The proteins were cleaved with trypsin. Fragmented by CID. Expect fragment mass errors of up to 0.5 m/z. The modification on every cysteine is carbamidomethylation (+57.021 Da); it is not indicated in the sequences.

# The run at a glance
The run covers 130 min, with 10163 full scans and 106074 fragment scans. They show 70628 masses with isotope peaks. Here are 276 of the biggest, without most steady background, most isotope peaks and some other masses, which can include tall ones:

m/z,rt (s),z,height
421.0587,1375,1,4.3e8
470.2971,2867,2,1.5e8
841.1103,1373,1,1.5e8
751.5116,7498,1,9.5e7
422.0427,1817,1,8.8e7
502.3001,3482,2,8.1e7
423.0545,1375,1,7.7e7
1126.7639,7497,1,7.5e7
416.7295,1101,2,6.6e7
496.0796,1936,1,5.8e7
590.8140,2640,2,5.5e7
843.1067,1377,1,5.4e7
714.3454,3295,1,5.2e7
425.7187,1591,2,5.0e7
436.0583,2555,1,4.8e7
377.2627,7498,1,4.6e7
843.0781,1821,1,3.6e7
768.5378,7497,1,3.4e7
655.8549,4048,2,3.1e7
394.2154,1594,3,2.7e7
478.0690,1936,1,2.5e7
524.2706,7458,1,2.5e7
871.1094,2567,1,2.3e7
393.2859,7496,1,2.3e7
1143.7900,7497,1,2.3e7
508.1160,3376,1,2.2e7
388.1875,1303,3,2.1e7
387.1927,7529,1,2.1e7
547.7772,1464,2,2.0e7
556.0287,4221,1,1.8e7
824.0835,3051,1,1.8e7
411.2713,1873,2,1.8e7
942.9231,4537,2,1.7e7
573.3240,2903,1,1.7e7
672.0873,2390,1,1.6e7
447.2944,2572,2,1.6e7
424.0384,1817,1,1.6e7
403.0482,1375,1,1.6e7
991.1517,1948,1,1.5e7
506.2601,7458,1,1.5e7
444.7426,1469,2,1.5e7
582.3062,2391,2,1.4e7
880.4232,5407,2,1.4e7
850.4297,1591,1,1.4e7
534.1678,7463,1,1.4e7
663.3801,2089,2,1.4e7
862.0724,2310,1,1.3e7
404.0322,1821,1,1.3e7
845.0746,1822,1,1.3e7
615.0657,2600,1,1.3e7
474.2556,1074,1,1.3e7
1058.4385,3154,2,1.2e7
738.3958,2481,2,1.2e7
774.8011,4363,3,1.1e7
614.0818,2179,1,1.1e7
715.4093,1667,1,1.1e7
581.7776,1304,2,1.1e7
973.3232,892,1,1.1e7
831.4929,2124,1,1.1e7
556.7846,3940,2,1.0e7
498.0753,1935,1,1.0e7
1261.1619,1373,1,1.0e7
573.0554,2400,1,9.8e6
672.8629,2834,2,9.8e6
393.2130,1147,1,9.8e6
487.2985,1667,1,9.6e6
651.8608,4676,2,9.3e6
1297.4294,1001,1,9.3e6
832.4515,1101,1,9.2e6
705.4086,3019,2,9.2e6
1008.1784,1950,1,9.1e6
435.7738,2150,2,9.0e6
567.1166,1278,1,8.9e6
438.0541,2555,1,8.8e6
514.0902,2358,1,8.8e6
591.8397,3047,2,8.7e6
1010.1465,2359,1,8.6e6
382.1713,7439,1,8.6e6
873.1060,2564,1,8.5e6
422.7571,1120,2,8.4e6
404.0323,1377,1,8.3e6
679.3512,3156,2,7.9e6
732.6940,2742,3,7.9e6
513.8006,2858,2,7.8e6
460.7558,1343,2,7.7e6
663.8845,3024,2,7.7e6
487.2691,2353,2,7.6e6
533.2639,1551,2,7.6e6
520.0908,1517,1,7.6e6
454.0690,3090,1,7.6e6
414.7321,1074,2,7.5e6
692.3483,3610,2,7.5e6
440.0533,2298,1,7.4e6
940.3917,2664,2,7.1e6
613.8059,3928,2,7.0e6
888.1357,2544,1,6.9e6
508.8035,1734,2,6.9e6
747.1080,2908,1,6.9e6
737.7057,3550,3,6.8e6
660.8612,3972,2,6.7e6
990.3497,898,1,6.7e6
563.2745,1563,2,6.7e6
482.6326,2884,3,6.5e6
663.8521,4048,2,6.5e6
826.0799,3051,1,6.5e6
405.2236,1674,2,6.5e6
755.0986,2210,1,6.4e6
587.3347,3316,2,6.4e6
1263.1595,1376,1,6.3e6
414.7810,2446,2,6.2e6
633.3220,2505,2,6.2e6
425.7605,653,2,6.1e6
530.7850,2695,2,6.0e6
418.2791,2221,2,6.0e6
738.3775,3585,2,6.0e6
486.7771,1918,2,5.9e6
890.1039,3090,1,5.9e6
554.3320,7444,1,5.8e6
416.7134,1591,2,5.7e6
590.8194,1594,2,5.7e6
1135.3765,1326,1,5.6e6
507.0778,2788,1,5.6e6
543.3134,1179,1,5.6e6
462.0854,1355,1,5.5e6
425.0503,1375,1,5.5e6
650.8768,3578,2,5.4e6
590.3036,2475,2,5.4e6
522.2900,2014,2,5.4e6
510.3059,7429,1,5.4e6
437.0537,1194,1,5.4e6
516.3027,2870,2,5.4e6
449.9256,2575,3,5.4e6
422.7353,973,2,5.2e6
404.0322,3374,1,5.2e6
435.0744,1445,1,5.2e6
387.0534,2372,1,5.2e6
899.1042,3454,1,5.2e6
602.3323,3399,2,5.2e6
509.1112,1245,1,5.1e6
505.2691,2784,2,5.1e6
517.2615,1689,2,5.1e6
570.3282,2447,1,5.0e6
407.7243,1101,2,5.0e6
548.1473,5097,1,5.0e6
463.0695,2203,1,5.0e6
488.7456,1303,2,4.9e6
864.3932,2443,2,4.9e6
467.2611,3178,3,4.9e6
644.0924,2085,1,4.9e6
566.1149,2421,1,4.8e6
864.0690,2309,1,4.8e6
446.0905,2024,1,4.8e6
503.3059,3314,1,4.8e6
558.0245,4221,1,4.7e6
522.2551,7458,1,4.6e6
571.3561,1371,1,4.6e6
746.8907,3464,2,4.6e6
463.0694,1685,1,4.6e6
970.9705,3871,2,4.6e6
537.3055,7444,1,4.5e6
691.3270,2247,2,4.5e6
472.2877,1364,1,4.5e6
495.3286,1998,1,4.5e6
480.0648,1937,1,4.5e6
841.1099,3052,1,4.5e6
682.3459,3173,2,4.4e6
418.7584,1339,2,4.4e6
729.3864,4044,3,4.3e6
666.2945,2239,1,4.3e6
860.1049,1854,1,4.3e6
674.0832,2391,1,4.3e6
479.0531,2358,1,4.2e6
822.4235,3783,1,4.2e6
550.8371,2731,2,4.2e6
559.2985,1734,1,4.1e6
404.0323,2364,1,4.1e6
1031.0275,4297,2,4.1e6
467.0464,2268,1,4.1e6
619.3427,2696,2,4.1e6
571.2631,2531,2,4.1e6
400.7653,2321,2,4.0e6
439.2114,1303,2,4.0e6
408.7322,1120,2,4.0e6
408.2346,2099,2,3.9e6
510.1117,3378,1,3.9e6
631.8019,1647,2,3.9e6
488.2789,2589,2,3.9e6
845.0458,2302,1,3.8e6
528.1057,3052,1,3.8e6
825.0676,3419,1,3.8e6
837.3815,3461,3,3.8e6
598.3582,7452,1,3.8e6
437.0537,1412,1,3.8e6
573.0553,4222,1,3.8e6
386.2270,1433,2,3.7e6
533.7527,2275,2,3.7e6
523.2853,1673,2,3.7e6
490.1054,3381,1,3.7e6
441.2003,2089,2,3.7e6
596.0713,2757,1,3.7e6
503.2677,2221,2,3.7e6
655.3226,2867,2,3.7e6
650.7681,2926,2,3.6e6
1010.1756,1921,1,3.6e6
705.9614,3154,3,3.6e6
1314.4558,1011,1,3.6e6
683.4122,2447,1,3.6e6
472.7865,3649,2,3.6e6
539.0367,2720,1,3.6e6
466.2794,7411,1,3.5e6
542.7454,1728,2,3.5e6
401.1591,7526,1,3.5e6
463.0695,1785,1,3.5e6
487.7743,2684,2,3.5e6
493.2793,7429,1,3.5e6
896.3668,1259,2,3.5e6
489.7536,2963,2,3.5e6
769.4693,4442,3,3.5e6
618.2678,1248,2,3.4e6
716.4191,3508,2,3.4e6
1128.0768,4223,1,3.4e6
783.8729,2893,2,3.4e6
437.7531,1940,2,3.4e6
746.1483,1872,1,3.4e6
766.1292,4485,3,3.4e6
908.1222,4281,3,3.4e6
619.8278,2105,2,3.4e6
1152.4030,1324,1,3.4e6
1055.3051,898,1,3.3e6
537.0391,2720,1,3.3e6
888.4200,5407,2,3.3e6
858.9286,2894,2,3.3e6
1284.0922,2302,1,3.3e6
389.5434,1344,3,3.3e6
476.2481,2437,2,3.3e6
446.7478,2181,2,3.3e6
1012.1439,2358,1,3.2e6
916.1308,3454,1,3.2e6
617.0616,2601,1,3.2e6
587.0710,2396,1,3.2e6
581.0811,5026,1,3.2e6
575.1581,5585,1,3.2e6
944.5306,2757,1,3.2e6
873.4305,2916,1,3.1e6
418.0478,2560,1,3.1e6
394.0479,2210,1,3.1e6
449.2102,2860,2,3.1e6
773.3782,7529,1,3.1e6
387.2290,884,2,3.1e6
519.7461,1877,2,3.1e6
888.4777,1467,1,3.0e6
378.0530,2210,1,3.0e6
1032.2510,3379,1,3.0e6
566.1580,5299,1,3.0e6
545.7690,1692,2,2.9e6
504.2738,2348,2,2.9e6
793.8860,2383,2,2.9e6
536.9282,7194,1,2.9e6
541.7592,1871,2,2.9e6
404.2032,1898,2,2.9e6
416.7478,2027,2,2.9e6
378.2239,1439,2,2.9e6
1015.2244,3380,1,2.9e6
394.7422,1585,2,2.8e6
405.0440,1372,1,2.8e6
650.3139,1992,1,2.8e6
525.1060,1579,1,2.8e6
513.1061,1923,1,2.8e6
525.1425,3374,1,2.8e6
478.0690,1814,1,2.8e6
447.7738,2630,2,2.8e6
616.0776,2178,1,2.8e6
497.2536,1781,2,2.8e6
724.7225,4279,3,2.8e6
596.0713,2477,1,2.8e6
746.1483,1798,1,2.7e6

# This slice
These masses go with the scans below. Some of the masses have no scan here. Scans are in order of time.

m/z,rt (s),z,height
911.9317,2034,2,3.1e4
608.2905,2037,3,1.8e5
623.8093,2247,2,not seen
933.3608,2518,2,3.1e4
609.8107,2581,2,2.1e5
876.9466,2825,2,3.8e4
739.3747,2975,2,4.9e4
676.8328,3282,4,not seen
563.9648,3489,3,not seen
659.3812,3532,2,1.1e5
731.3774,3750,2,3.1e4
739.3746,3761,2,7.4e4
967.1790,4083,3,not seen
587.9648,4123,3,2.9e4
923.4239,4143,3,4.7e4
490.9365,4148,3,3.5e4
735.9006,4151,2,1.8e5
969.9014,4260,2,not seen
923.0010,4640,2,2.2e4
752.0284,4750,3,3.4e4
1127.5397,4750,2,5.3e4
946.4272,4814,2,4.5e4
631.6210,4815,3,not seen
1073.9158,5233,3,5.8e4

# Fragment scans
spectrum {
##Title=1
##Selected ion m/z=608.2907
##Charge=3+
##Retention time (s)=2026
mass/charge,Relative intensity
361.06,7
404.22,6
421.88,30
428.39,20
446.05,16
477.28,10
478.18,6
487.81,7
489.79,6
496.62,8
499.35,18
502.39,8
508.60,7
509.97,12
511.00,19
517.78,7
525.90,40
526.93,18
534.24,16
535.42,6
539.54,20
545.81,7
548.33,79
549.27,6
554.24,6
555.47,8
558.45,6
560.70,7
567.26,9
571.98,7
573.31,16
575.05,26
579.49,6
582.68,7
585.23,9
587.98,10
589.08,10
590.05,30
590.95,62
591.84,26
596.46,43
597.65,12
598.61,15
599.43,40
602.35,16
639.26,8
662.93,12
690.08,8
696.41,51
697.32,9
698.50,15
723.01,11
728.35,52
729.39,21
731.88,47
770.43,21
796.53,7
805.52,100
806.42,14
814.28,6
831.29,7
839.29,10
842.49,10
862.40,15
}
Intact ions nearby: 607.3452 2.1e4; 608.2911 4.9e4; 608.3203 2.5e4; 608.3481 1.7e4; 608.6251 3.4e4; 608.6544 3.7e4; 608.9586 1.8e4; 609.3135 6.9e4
Peptide call: VNFANERPSGGGGGGGFSR (fairly high, 90%)
Fragment ions: 361.06 = b3, 575.05 = y13^2+, 602.35 = parent-H2O^3+, 639.26 = y14^2+, 696.41 = y15^2+, 731.88 = y16^2+, 805.52 = y17^2+, 831.29 = b7, 862.40 = y18^2+

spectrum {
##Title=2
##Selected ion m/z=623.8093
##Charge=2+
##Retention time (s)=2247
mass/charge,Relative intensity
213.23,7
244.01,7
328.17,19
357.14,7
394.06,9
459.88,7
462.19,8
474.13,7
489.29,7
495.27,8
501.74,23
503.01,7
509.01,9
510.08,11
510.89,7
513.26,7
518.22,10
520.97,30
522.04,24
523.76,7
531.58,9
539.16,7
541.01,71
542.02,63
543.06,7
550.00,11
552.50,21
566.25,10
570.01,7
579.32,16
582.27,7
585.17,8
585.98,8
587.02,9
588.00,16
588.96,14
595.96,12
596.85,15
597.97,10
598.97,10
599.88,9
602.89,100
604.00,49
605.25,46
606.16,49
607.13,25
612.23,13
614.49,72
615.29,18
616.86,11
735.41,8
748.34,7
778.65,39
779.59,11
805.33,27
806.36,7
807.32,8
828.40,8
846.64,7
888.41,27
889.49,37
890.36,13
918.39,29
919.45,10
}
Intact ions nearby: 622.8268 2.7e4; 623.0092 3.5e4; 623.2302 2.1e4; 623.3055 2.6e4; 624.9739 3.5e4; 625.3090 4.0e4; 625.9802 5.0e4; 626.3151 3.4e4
Peptide call: DLVLGENQDSR selected as M+1 (very low, 35%)
Fragment ions: 244.01 = y2-H2O, 328.17 = b3, 459.88 = y8^2+, 614.49 = parent-H2O^2+, 748.34 = y6, 805.33 = y7, 806.36 = y7 iso1, 918.39 = y8, 919.45 = y8 iso1

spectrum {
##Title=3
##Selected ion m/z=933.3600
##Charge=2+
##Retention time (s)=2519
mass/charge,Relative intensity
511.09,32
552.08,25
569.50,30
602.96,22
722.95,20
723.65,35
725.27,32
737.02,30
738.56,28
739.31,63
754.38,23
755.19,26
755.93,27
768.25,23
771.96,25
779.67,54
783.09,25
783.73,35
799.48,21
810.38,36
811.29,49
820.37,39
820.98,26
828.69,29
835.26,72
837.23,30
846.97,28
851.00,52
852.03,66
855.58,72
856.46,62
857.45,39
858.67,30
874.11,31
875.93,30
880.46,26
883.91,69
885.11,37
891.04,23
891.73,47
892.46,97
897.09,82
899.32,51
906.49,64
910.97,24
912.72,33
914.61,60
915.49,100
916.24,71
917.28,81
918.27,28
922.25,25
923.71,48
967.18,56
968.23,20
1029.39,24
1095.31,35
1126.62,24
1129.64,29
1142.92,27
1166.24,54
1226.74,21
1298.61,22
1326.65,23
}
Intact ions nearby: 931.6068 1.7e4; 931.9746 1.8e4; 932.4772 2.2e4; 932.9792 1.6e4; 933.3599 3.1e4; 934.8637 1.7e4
Peptide call: LNALNSSAGADDDEDDDE (fairly high, 90%)
Fragment ions: 737.02 = y6, 754.38 = b8-NH3, 852.03 = y7, 899.32 = b10, 967.18 = y8, 968.23 = y8 iso1, 1095.31 = y10, 1166.24 = y11

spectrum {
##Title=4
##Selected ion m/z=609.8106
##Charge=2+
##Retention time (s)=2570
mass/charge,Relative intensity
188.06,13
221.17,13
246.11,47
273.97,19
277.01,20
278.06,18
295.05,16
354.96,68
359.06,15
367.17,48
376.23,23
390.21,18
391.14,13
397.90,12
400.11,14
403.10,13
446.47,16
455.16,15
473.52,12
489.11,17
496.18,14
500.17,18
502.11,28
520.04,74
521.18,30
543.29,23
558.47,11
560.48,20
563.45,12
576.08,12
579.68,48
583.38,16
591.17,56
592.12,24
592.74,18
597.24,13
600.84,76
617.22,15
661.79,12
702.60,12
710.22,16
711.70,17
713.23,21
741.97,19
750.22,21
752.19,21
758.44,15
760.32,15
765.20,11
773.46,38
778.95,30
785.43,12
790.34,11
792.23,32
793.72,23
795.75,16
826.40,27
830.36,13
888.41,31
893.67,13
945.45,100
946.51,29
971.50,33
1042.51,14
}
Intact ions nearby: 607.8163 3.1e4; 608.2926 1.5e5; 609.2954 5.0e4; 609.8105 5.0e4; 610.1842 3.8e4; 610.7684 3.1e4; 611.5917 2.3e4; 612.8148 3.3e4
Peptide call: CLGDGNLLQTK (high, 99%)
Fragment ions: 246.11 = a2, 376.23 = y3, 600.84 = parent-H2O^2+, 617.22 = b6, 773.46 = y7, 826.40 = b8-NH3, 888.41 = y8, 945.45 = y9, 946.51 = y9 iso1, 971.50 = b9

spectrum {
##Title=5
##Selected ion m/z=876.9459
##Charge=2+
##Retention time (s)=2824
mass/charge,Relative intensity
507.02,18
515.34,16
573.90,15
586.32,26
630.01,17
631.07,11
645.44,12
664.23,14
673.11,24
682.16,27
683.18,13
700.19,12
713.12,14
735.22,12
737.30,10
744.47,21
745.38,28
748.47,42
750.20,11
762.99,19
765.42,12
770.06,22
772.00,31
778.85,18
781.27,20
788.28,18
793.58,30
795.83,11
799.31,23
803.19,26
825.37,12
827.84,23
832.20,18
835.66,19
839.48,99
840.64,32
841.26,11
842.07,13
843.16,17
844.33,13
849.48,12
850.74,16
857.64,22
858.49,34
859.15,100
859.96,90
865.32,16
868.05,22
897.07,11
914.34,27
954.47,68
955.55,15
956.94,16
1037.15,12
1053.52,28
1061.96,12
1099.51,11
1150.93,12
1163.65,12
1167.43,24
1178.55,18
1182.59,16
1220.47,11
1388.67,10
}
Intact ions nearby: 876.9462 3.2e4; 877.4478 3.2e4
Peptide call: EQAAGNEVDPGVAVQIR (high, 99%)
Fragment ions: 515.34 = y4, 586.32 = y5, 682.16 = b7-H2O, 700.19 = b7, 748.47 = y15^2+, 781.27 = b8-H2O, 799.31 = b8, 839.48 = y8, 840.64 = y8 iso1, 868.05 = parent-H2O^2+, 914.34 = b9, 954.47 = y9, 955.55 = y9 iso1, 1053.52 = y10, 1167.43 = b12, 1182.59 = y11, 1220.47 = b13-H2O

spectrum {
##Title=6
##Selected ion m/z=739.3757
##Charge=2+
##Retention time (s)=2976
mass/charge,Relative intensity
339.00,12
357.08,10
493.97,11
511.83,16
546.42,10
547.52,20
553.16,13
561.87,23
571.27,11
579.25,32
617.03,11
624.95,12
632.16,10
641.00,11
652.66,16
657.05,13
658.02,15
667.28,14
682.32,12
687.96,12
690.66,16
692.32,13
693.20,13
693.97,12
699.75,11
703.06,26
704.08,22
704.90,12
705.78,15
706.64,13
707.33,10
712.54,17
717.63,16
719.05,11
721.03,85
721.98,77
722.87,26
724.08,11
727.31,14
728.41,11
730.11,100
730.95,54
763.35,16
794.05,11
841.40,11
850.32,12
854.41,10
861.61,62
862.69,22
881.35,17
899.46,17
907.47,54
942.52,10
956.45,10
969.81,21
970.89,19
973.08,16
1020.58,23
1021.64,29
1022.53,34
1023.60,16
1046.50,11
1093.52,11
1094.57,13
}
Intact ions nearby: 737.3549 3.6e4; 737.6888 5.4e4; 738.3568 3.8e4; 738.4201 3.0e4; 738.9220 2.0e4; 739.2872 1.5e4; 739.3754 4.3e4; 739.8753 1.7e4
Peptide call: GGGQSALGSALGLM(ox)SR (high, 99%)
Fragment ions: 546.42 = y11^2+, 553.16 = b7-H2O, 571.27 = b7, 579.25 = y5, 692.32 = y6, 730.11 = parent-H2O^2+, 763.35 = y7, 850.32 = y8, 881.35 = b11-H2O, 899.46 = b11, 907.47 = y9, 956.45 = b12, 1020.58 = y10

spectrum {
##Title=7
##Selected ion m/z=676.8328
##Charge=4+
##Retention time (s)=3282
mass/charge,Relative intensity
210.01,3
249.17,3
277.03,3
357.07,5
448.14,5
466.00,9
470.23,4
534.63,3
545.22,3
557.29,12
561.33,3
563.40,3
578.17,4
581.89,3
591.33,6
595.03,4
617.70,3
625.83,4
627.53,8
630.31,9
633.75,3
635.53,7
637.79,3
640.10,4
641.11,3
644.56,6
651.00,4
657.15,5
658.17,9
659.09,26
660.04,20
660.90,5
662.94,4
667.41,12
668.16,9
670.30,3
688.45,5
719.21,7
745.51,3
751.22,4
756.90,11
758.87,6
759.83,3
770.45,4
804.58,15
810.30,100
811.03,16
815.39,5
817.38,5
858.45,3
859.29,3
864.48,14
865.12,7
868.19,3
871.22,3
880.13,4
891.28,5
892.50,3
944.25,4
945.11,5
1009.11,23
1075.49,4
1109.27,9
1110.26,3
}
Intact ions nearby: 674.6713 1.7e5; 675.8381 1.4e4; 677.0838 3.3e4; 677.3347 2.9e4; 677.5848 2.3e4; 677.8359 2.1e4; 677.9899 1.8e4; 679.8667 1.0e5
Peptide call: LYCISGHVNKPCTVEEEMSIPLK (high, 98%)
Fragment ions: 249.17 = a2, 277.03 = b2, 466.00 = b8^2+, 470.23 = y4, 557.29 = y5, 630.31 = b16^3+, 635.53 = b11^2+, 688.45 = y6, 756.90 = y20^3+ or b13-H2O^2+, 810.30 = y21^3+, 815.39 = b14^2+, 817.38 = y7, 864.48 = y22^3+, 1009.11 = b17^2+, 1075.49 = y9, 1109.27 = b19-H2O^2+

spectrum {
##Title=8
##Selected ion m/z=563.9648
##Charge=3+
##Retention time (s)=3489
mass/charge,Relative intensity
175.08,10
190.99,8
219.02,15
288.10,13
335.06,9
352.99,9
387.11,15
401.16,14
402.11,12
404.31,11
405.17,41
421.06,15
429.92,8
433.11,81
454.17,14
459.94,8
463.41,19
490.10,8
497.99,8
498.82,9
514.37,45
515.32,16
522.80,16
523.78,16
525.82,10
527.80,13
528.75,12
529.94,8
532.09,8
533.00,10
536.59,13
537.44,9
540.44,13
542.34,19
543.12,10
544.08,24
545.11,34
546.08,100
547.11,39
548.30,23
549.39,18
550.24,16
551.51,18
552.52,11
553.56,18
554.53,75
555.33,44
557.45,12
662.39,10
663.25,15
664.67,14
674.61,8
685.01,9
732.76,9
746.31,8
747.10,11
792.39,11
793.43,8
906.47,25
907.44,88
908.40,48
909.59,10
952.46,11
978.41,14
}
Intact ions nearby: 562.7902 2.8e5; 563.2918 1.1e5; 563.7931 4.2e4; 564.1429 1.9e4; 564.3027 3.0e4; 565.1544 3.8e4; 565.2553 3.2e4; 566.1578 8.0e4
Peptide call: not identified

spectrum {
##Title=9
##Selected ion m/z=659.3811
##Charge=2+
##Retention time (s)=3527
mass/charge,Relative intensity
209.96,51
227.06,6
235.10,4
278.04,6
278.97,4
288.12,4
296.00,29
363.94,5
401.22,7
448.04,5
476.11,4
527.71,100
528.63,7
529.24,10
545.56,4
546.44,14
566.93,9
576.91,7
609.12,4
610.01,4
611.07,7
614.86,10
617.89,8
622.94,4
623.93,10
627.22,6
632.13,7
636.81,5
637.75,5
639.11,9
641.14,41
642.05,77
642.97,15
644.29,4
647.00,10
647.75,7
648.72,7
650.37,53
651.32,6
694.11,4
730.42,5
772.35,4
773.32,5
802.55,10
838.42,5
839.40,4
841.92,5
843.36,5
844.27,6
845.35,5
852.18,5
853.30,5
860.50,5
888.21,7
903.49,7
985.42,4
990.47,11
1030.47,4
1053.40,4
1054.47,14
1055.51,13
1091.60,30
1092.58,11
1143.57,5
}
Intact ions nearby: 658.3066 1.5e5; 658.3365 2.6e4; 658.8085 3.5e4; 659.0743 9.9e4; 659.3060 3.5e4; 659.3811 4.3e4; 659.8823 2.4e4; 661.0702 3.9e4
Peptide call: LITSTCLQLLR (high, 99%)
Fragment ions: 227.06 = b2, 288.12 = y2, 401.22 = y3, 529.24 = y4, 546.44 = y9^2+, 642.05 = y5, 642.97 = y5 iso1, 650.37 = parent-H2O^2+, 802.55 = y6, 903.49 = y7, 990.47 = y8, 1030.47 = b9, 1091.60 = y9, 1092.58 = y9 iso1, 1143.57 = b10

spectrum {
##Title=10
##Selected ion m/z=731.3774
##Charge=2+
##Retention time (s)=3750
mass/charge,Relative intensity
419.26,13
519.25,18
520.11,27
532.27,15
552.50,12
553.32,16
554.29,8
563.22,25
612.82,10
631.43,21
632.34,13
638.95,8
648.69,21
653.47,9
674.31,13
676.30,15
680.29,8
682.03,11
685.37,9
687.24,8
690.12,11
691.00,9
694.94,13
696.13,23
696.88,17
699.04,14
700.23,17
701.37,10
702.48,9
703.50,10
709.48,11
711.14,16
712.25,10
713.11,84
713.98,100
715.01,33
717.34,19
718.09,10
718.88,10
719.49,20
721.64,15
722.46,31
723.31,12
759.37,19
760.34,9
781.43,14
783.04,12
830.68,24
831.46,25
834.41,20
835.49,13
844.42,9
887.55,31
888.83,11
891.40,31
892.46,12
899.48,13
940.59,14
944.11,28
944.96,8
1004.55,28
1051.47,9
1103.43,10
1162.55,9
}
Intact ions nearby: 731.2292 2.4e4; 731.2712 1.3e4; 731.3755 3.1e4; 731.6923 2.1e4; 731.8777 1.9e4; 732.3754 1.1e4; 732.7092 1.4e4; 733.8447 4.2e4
Against scan 6, the neutral mass is about 16.00 Da lighter. Shared peaks include scan 6's b11. Shifted by that mass: scan 6's y5 to 563.22, y6 to 676.30, y8 to 834.41, y9 to 891.40, y10 to 1004.55.
Peptide call: GGGQSALGSALGLMSR (high, 99%)
Fragment ions: 563.22 = y5, 674.31 = y14^2+, 676.30 = y6, 687.24 = a9, 722.46 = parent-H2O^2+, 834.41 = y8, 835.49 = y8 iso1, 891.40 = y9, 892.46 = y9 iso1, 899.48 = b11, 1004.55 = y10, 1051.47 = b13-H2O, 1162.55 = y12

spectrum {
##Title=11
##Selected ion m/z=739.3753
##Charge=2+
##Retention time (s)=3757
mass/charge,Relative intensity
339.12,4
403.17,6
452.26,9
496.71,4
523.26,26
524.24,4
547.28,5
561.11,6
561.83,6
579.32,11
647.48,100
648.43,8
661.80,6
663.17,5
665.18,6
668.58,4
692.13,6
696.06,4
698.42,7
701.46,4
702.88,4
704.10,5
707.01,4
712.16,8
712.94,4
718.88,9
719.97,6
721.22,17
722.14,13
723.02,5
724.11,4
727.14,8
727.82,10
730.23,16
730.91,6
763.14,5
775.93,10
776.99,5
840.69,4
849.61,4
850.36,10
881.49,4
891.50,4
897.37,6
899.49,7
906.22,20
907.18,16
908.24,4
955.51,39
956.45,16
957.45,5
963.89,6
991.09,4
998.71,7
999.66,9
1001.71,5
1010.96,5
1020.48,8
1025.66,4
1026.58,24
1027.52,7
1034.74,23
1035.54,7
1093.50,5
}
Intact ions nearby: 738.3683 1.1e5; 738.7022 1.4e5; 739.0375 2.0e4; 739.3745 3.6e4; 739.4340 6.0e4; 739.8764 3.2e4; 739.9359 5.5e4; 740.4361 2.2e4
Same precursor as scan 6, but 13 min later. The peaks in common include that scan's b11, y5, y8 and y10.
Peptide call: GGGQSALGSALGLM(ox)SR (fairly high, 90%)
Fragment ions: 579.32 = y5, 730.23 = parent-H2O^2+, 850.36 = y8, 881.49 = b11-H2O, 899.49 = b11, 1020.48 = y10

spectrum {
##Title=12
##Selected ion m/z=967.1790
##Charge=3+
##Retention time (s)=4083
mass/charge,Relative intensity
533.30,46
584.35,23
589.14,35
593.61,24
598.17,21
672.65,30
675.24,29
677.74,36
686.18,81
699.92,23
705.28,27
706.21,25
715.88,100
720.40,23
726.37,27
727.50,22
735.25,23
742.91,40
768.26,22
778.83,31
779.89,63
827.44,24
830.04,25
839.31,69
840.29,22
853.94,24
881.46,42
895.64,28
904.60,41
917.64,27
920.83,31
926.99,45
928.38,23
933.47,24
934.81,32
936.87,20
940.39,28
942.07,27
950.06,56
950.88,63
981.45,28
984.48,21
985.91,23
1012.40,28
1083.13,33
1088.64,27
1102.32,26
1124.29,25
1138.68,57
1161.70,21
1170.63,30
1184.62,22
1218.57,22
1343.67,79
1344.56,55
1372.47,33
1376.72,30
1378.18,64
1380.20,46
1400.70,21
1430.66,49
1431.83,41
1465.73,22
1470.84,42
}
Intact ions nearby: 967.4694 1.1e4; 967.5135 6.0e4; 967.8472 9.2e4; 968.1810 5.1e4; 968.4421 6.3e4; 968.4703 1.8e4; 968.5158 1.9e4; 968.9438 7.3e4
Peptide call: AFIEKPNCIILAVSPANQDLATSDAIK (fairly high, 90%)
Fragment ions: 533.30 = y5, 589.14 = b5, 672.65 = y13^2+, 686.18 = b6 or b12^2+, 705.28 = y7, 715.88 = y14^2+, 726.37 = b13-H2O^2+, 735.25 = b13^2+, 778.83 = b14^2+, 827.44 = b15^2+, 853.94 = b16-H2O^2+, 933.47 = y9, 984.48 = b18^2+, 1218.57 = b23-H2O^2+, 1343.67 = y13, 1344.56 = y13 iso1, 1430.66 = y14, 1431.83 = y14 iso1

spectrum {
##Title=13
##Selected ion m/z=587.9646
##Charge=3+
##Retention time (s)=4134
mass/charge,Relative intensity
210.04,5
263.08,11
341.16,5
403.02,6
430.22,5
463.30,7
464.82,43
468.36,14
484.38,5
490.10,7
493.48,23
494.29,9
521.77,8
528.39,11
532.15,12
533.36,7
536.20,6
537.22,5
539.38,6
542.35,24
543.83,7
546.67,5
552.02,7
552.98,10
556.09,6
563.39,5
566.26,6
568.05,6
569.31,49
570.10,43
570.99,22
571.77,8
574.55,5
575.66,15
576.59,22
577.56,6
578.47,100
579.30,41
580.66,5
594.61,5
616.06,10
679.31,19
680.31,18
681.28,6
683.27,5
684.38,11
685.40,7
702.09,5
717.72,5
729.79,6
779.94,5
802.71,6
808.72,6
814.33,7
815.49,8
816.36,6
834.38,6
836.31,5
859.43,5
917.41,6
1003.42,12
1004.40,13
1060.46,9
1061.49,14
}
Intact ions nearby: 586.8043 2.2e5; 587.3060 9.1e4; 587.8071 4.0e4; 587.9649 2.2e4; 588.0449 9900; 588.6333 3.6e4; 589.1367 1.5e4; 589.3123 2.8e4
Peptide call: KPQNPLEEFFEVER (fairly high, 90%)
Fragment ions: 468.36 = b4, 532.15 = y4, 542.35 = b9^2+, 616.06 = b10^2+, 679.31 = y5

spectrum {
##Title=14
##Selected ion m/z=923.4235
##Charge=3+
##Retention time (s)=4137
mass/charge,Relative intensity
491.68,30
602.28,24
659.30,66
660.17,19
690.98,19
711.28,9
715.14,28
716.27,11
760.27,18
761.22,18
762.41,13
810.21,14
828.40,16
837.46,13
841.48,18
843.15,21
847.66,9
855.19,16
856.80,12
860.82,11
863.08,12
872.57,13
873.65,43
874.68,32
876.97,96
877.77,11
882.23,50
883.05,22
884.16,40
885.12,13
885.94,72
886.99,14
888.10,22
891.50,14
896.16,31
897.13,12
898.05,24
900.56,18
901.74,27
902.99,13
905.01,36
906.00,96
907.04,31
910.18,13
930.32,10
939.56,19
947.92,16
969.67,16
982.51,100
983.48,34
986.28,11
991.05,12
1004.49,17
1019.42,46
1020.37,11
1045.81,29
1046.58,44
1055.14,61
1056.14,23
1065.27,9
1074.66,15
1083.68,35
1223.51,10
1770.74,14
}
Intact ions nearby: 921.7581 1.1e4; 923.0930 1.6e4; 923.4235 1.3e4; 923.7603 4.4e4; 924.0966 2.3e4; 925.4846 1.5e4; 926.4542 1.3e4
Peptide call: IFFHDCFPQGCDASVLLTGPNSER selected as M+1 (fairly high, 90%)
Fragment ions: 602.28 = y5, 659.30 = y6, 760.27 = y7, 873.65 = y8, 891.50 = b15^2+, 947.92 = b16^2+, 986.28 = y9, 1004.49 = b17^2+, 1055.14 = b18^2+, 1074.66 = b19-H2O^2+, 1083.68 = b19^2+, 1223.51 = b22-H2O^2+

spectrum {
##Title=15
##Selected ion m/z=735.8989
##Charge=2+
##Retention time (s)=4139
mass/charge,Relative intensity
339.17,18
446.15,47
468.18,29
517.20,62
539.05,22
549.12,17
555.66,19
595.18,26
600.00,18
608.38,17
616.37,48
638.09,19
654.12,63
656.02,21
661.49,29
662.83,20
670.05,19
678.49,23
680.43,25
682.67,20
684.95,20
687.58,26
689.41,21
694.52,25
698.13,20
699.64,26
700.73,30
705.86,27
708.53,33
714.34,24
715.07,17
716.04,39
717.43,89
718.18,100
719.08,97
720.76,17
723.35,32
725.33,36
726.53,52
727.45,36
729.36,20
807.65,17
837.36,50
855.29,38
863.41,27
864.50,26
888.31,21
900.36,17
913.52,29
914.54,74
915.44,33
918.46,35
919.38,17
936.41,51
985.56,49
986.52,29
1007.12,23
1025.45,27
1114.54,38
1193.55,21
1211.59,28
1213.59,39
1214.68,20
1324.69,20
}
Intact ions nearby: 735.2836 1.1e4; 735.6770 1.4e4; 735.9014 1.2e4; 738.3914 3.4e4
Peptide call: EQVEAGQIVAWLK (high, 99%)
Fragment ions: 339.17 = b3-H2O, 446.15 = y3, 468.18 = b4-H2O, 517.20 = y4, 616.37 = y5, 726.53 = parent-H2O^2+, 729.36 = y6, 837.36 = b8-H2O, 855.29 = b8, 914.54 = y8, 915.44 = y8 iso1, 936.41 = b9-H2O, 985.56 = y9, 986.52 = y9 iso1, 1025.45 = b10, 1114.54 = y10, 1193.55 = b11-H2O, 1211.59 = b11, 1213.59 = y11, 1214.68 = y11 iso1, 1324.69 = b12 or y12-NH3

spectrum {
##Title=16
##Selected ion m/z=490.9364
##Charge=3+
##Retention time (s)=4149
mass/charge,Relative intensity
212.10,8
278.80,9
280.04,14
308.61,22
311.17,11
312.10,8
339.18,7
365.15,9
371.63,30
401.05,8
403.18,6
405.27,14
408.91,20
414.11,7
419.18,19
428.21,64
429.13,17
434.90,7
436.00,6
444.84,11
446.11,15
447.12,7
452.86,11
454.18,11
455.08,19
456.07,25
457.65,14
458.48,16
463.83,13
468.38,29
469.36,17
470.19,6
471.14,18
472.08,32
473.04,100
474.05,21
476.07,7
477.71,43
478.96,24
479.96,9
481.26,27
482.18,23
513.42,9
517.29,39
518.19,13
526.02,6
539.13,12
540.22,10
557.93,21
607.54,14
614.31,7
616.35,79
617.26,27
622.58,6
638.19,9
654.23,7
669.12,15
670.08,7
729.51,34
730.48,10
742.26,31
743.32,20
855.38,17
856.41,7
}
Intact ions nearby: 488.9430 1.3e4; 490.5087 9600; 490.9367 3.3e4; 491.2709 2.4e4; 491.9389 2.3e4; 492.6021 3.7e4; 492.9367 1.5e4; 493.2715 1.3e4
The same neutral mass as scan 15, in a different charge state and at about the same time. The peaks in common include scan 15's b8, y3, y4, y5 and y6.
Peptide call: EQVEAGQIVAWLK (high, 99%)
Fragment ions: 339.18 = b3-H2O, 365.15 = y6^2+, 371.63 = b7^2+, 419.18 = b8-H2O^2+, 428.21 = b8^2+ or y3-H2O, 446.11 = y3, 457.65 = y8^2+, 477.71 = b9^2+, 513.42 = b10^2+, 517.29 = y4, 518.19 = y4 iso1, 557.93 = y10^2+, 607.54 = y11^2+, 614.31 = b6, 616.35 = y5, 617.26 = y5 iso1, 729.51 = y6, 730.48 = y6 iso1, 742.26 = b7, 855.38 = b8, 856.41 = b8 iso1

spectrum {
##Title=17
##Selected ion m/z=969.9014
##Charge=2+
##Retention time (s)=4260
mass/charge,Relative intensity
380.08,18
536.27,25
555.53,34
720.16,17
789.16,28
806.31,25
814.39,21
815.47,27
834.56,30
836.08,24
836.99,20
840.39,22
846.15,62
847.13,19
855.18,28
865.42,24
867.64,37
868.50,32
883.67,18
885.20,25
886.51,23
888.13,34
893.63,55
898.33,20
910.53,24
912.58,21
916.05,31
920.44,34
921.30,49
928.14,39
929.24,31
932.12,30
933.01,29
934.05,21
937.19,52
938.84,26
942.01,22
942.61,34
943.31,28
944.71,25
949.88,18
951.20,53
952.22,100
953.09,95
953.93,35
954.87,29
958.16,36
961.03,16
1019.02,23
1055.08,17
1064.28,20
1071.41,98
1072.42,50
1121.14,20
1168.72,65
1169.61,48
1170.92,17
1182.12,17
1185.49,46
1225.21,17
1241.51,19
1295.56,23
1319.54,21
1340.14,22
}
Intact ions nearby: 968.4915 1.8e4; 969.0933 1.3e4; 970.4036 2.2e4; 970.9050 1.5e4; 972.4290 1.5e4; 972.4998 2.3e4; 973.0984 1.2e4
Peptide call: TFNFDENPCDYFQGGK (fairly high, 90%)
Fragment ions: 536.27 = y5, 789.16 = y13^2+, 814.39 = y7, 840.39 = a7, 846.15 = y14^2+, 961.03 = parent-H2O^2+, 1071.41 = y9, 1072.42 = y9 iso1, 1185.49 = y10

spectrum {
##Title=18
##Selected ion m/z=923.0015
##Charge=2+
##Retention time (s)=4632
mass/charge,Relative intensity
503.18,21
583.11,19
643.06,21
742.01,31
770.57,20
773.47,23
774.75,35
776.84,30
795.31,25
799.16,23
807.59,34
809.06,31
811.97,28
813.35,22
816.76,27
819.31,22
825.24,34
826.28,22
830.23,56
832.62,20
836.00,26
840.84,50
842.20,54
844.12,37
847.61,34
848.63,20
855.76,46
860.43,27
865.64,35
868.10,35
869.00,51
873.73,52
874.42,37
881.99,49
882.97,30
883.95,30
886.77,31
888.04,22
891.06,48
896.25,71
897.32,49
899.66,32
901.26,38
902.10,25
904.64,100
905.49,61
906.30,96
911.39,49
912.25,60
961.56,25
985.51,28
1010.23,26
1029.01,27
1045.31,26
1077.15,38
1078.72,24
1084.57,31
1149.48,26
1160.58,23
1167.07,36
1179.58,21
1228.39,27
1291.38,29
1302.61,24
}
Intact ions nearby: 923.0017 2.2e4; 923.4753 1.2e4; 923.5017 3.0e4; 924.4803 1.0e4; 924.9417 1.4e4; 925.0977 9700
Peptide call: TQQTSSQVIVDLLDVAK (low, 60%)
Fragment ions: 773.47 = y7, 860.43 = b8, 985.51 = y9, 1084.57 = y10

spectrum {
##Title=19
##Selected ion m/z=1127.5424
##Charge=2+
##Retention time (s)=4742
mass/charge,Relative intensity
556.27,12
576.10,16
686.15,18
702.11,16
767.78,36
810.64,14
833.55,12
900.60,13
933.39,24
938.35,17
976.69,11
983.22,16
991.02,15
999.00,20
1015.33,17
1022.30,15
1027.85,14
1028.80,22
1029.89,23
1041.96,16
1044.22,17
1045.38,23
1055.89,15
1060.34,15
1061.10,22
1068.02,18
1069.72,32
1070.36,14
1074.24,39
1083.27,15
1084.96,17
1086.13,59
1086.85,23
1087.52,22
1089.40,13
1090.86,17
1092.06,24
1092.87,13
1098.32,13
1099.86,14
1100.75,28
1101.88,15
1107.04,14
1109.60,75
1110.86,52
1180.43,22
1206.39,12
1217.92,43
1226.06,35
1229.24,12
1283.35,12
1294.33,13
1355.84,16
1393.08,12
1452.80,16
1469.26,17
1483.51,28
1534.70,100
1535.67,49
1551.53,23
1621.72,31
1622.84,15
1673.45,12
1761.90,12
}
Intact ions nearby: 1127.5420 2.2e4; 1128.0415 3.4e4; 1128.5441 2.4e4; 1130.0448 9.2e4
Peptide call: EQLDFSPSGICSMVQVTDLK (fairly high, 90%)
Fragment ions: 702.11 = b6-H2O, 767.78 = y14^2+, 933.39 = y8, 999.00 = y18^2+, 1180.43 = y10, 1206.39 = a11, 1534.70 = y14, 1535.67 = y14 iso1, 1551.53 = b14, 1621.72 = y15, 1622.84 = y15 iso1

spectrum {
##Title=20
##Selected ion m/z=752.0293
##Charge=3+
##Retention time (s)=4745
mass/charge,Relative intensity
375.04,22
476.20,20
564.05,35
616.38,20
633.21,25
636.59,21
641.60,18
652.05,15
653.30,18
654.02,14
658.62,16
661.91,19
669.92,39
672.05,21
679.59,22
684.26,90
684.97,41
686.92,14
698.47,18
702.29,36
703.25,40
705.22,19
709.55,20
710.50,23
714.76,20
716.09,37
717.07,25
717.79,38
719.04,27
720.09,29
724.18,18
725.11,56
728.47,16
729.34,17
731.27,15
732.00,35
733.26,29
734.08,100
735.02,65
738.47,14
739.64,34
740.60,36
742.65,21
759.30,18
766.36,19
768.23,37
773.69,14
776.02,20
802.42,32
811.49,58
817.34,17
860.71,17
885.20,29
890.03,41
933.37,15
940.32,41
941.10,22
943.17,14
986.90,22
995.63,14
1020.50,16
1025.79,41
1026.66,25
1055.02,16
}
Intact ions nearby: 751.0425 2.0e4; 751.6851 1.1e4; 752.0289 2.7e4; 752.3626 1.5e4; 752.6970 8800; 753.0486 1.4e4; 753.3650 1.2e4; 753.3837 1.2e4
Peptide call: EQLDFSPSGICSMVQVTDLK (high, 99%)
Fragment ions: 375.04 = y3, 476.20 = y4, 633.21 = b5, 703.25 = y6, 717.79 = b13-H2O^2+, 720.09 = b6, 768.23 = y14^2+, 802.42 = y7, 811.49 = y15^2+, 817.34 = b7, 885.20 = y16^2+, 890.03 = b16^2+, 933.37 = y8, 940.32 = b17^2+, 1020.50 = y9

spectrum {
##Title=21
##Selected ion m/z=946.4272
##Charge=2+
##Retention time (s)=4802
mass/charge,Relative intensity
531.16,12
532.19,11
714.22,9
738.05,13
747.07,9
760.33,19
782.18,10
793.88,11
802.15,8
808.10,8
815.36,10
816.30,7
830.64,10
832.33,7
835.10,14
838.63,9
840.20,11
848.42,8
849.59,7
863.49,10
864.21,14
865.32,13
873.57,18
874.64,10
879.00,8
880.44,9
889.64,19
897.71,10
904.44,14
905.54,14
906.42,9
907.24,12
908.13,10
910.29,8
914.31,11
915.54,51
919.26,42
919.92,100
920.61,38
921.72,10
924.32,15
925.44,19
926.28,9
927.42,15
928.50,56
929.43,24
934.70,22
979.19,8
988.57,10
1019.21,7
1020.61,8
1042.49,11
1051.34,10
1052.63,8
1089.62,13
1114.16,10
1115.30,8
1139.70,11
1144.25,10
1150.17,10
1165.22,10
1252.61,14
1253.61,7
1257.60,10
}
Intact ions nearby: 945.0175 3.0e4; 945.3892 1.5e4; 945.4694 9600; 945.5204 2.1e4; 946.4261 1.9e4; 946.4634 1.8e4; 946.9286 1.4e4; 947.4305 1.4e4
Peptide call: TMEMM(ox)YTDITQALEAK (low, 50%); else TMEM(ox)MYTDITQALEAK (very low, 30%); else TM(ox)EMMYTDITQALEAK (very low, 10%)
Fragment ions, assuming the first: 531.16 = y5, 760.33 = y7, 830.64 = y14^2+, 873.57 = y8, 874.64 = y8 iso1, 904.44 = b7, 988.57 = y9, 1019.21 = b8, 1089.62 = y10, 1252.61 = y11, 1253.61 = y11 iso1

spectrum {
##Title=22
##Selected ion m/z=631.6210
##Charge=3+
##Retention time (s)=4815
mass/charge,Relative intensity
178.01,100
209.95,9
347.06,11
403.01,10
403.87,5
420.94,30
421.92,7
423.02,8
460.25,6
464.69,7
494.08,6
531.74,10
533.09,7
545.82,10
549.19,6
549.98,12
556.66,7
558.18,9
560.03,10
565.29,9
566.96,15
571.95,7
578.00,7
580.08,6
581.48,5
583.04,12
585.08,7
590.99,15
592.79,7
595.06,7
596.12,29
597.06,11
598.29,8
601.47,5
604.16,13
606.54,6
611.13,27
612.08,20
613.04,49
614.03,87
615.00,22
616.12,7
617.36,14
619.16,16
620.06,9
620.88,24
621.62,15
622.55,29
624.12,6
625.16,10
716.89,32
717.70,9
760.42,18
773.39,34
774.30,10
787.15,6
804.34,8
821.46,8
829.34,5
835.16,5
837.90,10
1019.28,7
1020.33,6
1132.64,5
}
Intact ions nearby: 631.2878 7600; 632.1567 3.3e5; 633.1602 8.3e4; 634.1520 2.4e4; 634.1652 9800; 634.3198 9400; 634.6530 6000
Peptide call: TMEMM(ox)YTDITQALEAK selected as M+1 (very low, 35%); else TMEM(ox)MYTDITQALEAK selected as M+1 (very low, 30%); else TM(ox)EMMYTDITQALEAK selected as M+1 (very low, 20%)
Fragment ions, assuming the first: 347.06 = y3, 460.25 = y4, 566.96 = b9^2+, 617.36 = b10^2+, 716.89 = b12^2+, 760.42 = y7, 773.39 = b13^2+, 821.46 = y14-H2O^2+, 837.90 = b14^2+, 1019.28 = b8, 1020.33 = b8 iso1

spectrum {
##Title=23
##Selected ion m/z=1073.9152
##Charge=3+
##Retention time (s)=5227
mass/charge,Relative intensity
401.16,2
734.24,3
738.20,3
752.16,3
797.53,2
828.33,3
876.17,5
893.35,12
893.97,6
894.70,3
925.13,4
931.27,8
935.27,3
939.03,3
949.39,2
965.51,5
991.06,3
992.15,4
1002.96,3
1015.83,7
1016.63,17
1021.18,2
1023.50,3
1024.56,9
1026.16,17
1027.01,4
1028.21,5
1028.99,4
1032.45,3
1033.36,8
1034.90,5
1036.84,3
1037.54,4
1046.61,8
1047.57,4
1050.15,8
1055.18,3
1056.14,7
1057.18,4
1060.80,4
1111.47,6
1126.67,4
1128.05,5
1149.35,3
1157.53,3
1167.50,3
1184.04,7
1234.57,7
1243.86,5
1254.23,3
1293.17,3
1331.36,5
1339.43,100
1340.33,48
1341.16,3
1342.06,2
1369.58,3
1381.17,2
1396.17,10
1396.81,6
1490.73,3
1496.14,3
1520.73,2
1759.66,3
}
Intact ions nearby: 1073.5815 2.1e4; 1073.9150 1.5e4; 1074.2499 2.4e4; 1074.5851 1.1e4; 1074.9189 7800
Peptide call: EEGIIPLTDSLPIIPQSYVTHSLQVEALR selected as M+1 (low, 45%)
Fragment ions: 893.35 = y24^3+ or b17-H2O^2+, 1024.56 = b19-H2O^2+, 1026.16 = y18^2+, 1037.54 = b10-H2O, 1339.43 = y24^2+, 1396.17 = y25^2+

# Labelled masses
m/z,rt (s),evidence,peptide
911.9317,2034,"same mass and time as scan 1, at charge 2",VNFANERPSGGGGGGGFSR
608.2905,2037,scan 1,VNFANERPSGGGGGGGFSR
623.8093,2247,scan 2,DLVLGENQDSR selected as M+1 (only a guess)
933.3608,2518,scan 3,LNALNSSAGADDDEDDDE
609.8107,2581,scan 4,CLGDGNLLQTK
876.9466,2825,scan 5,EQAAGNEVDPGVAVQIR
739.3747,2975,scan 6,GGGQSALGSALGLM(ox)SR
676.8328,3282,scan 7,LYCISGHVNKPCTVEEEMSIPLK
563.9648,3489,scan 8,no label
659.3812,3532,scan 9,LITSTCLQLLR
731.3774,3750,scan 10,GGGQSALGSALGLMSR
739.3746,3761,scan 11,GGGQSALGSALGLM(ox)SR
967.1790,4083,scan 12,AFIEKPNCIILAVSPANQDLATSDAIK
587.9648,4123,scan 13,KPQNPLEEFFEVER
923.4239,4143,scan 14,IFFHDCFPQGCDASVLLTGPNSER selected as M+1
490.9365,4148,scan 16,EQVEAGQIVAWLK
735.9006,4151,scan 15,EQVEAGQIVAWLK
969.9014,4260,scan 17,TFNFDENPCDYFQGGK
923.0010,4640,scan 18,TQQTSSQVIVDLLDVAK (uncertain)
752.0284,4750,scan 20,EQLDFSPSGICSMVQVTDLK
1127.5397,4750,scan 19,EQLDFSPSGICSMVQVTDLK
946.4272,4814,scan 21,TMEMM(ox)YTDITQALEAK (site uncertain)
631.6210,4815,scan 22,TMEMM(ox)YTDITQALEAK selected as M+1 (site uncertain)
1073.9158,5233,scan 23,EEGIIPLTDSLPIIPQSYVTHSLQVEALR selected as M+1 (only a guess)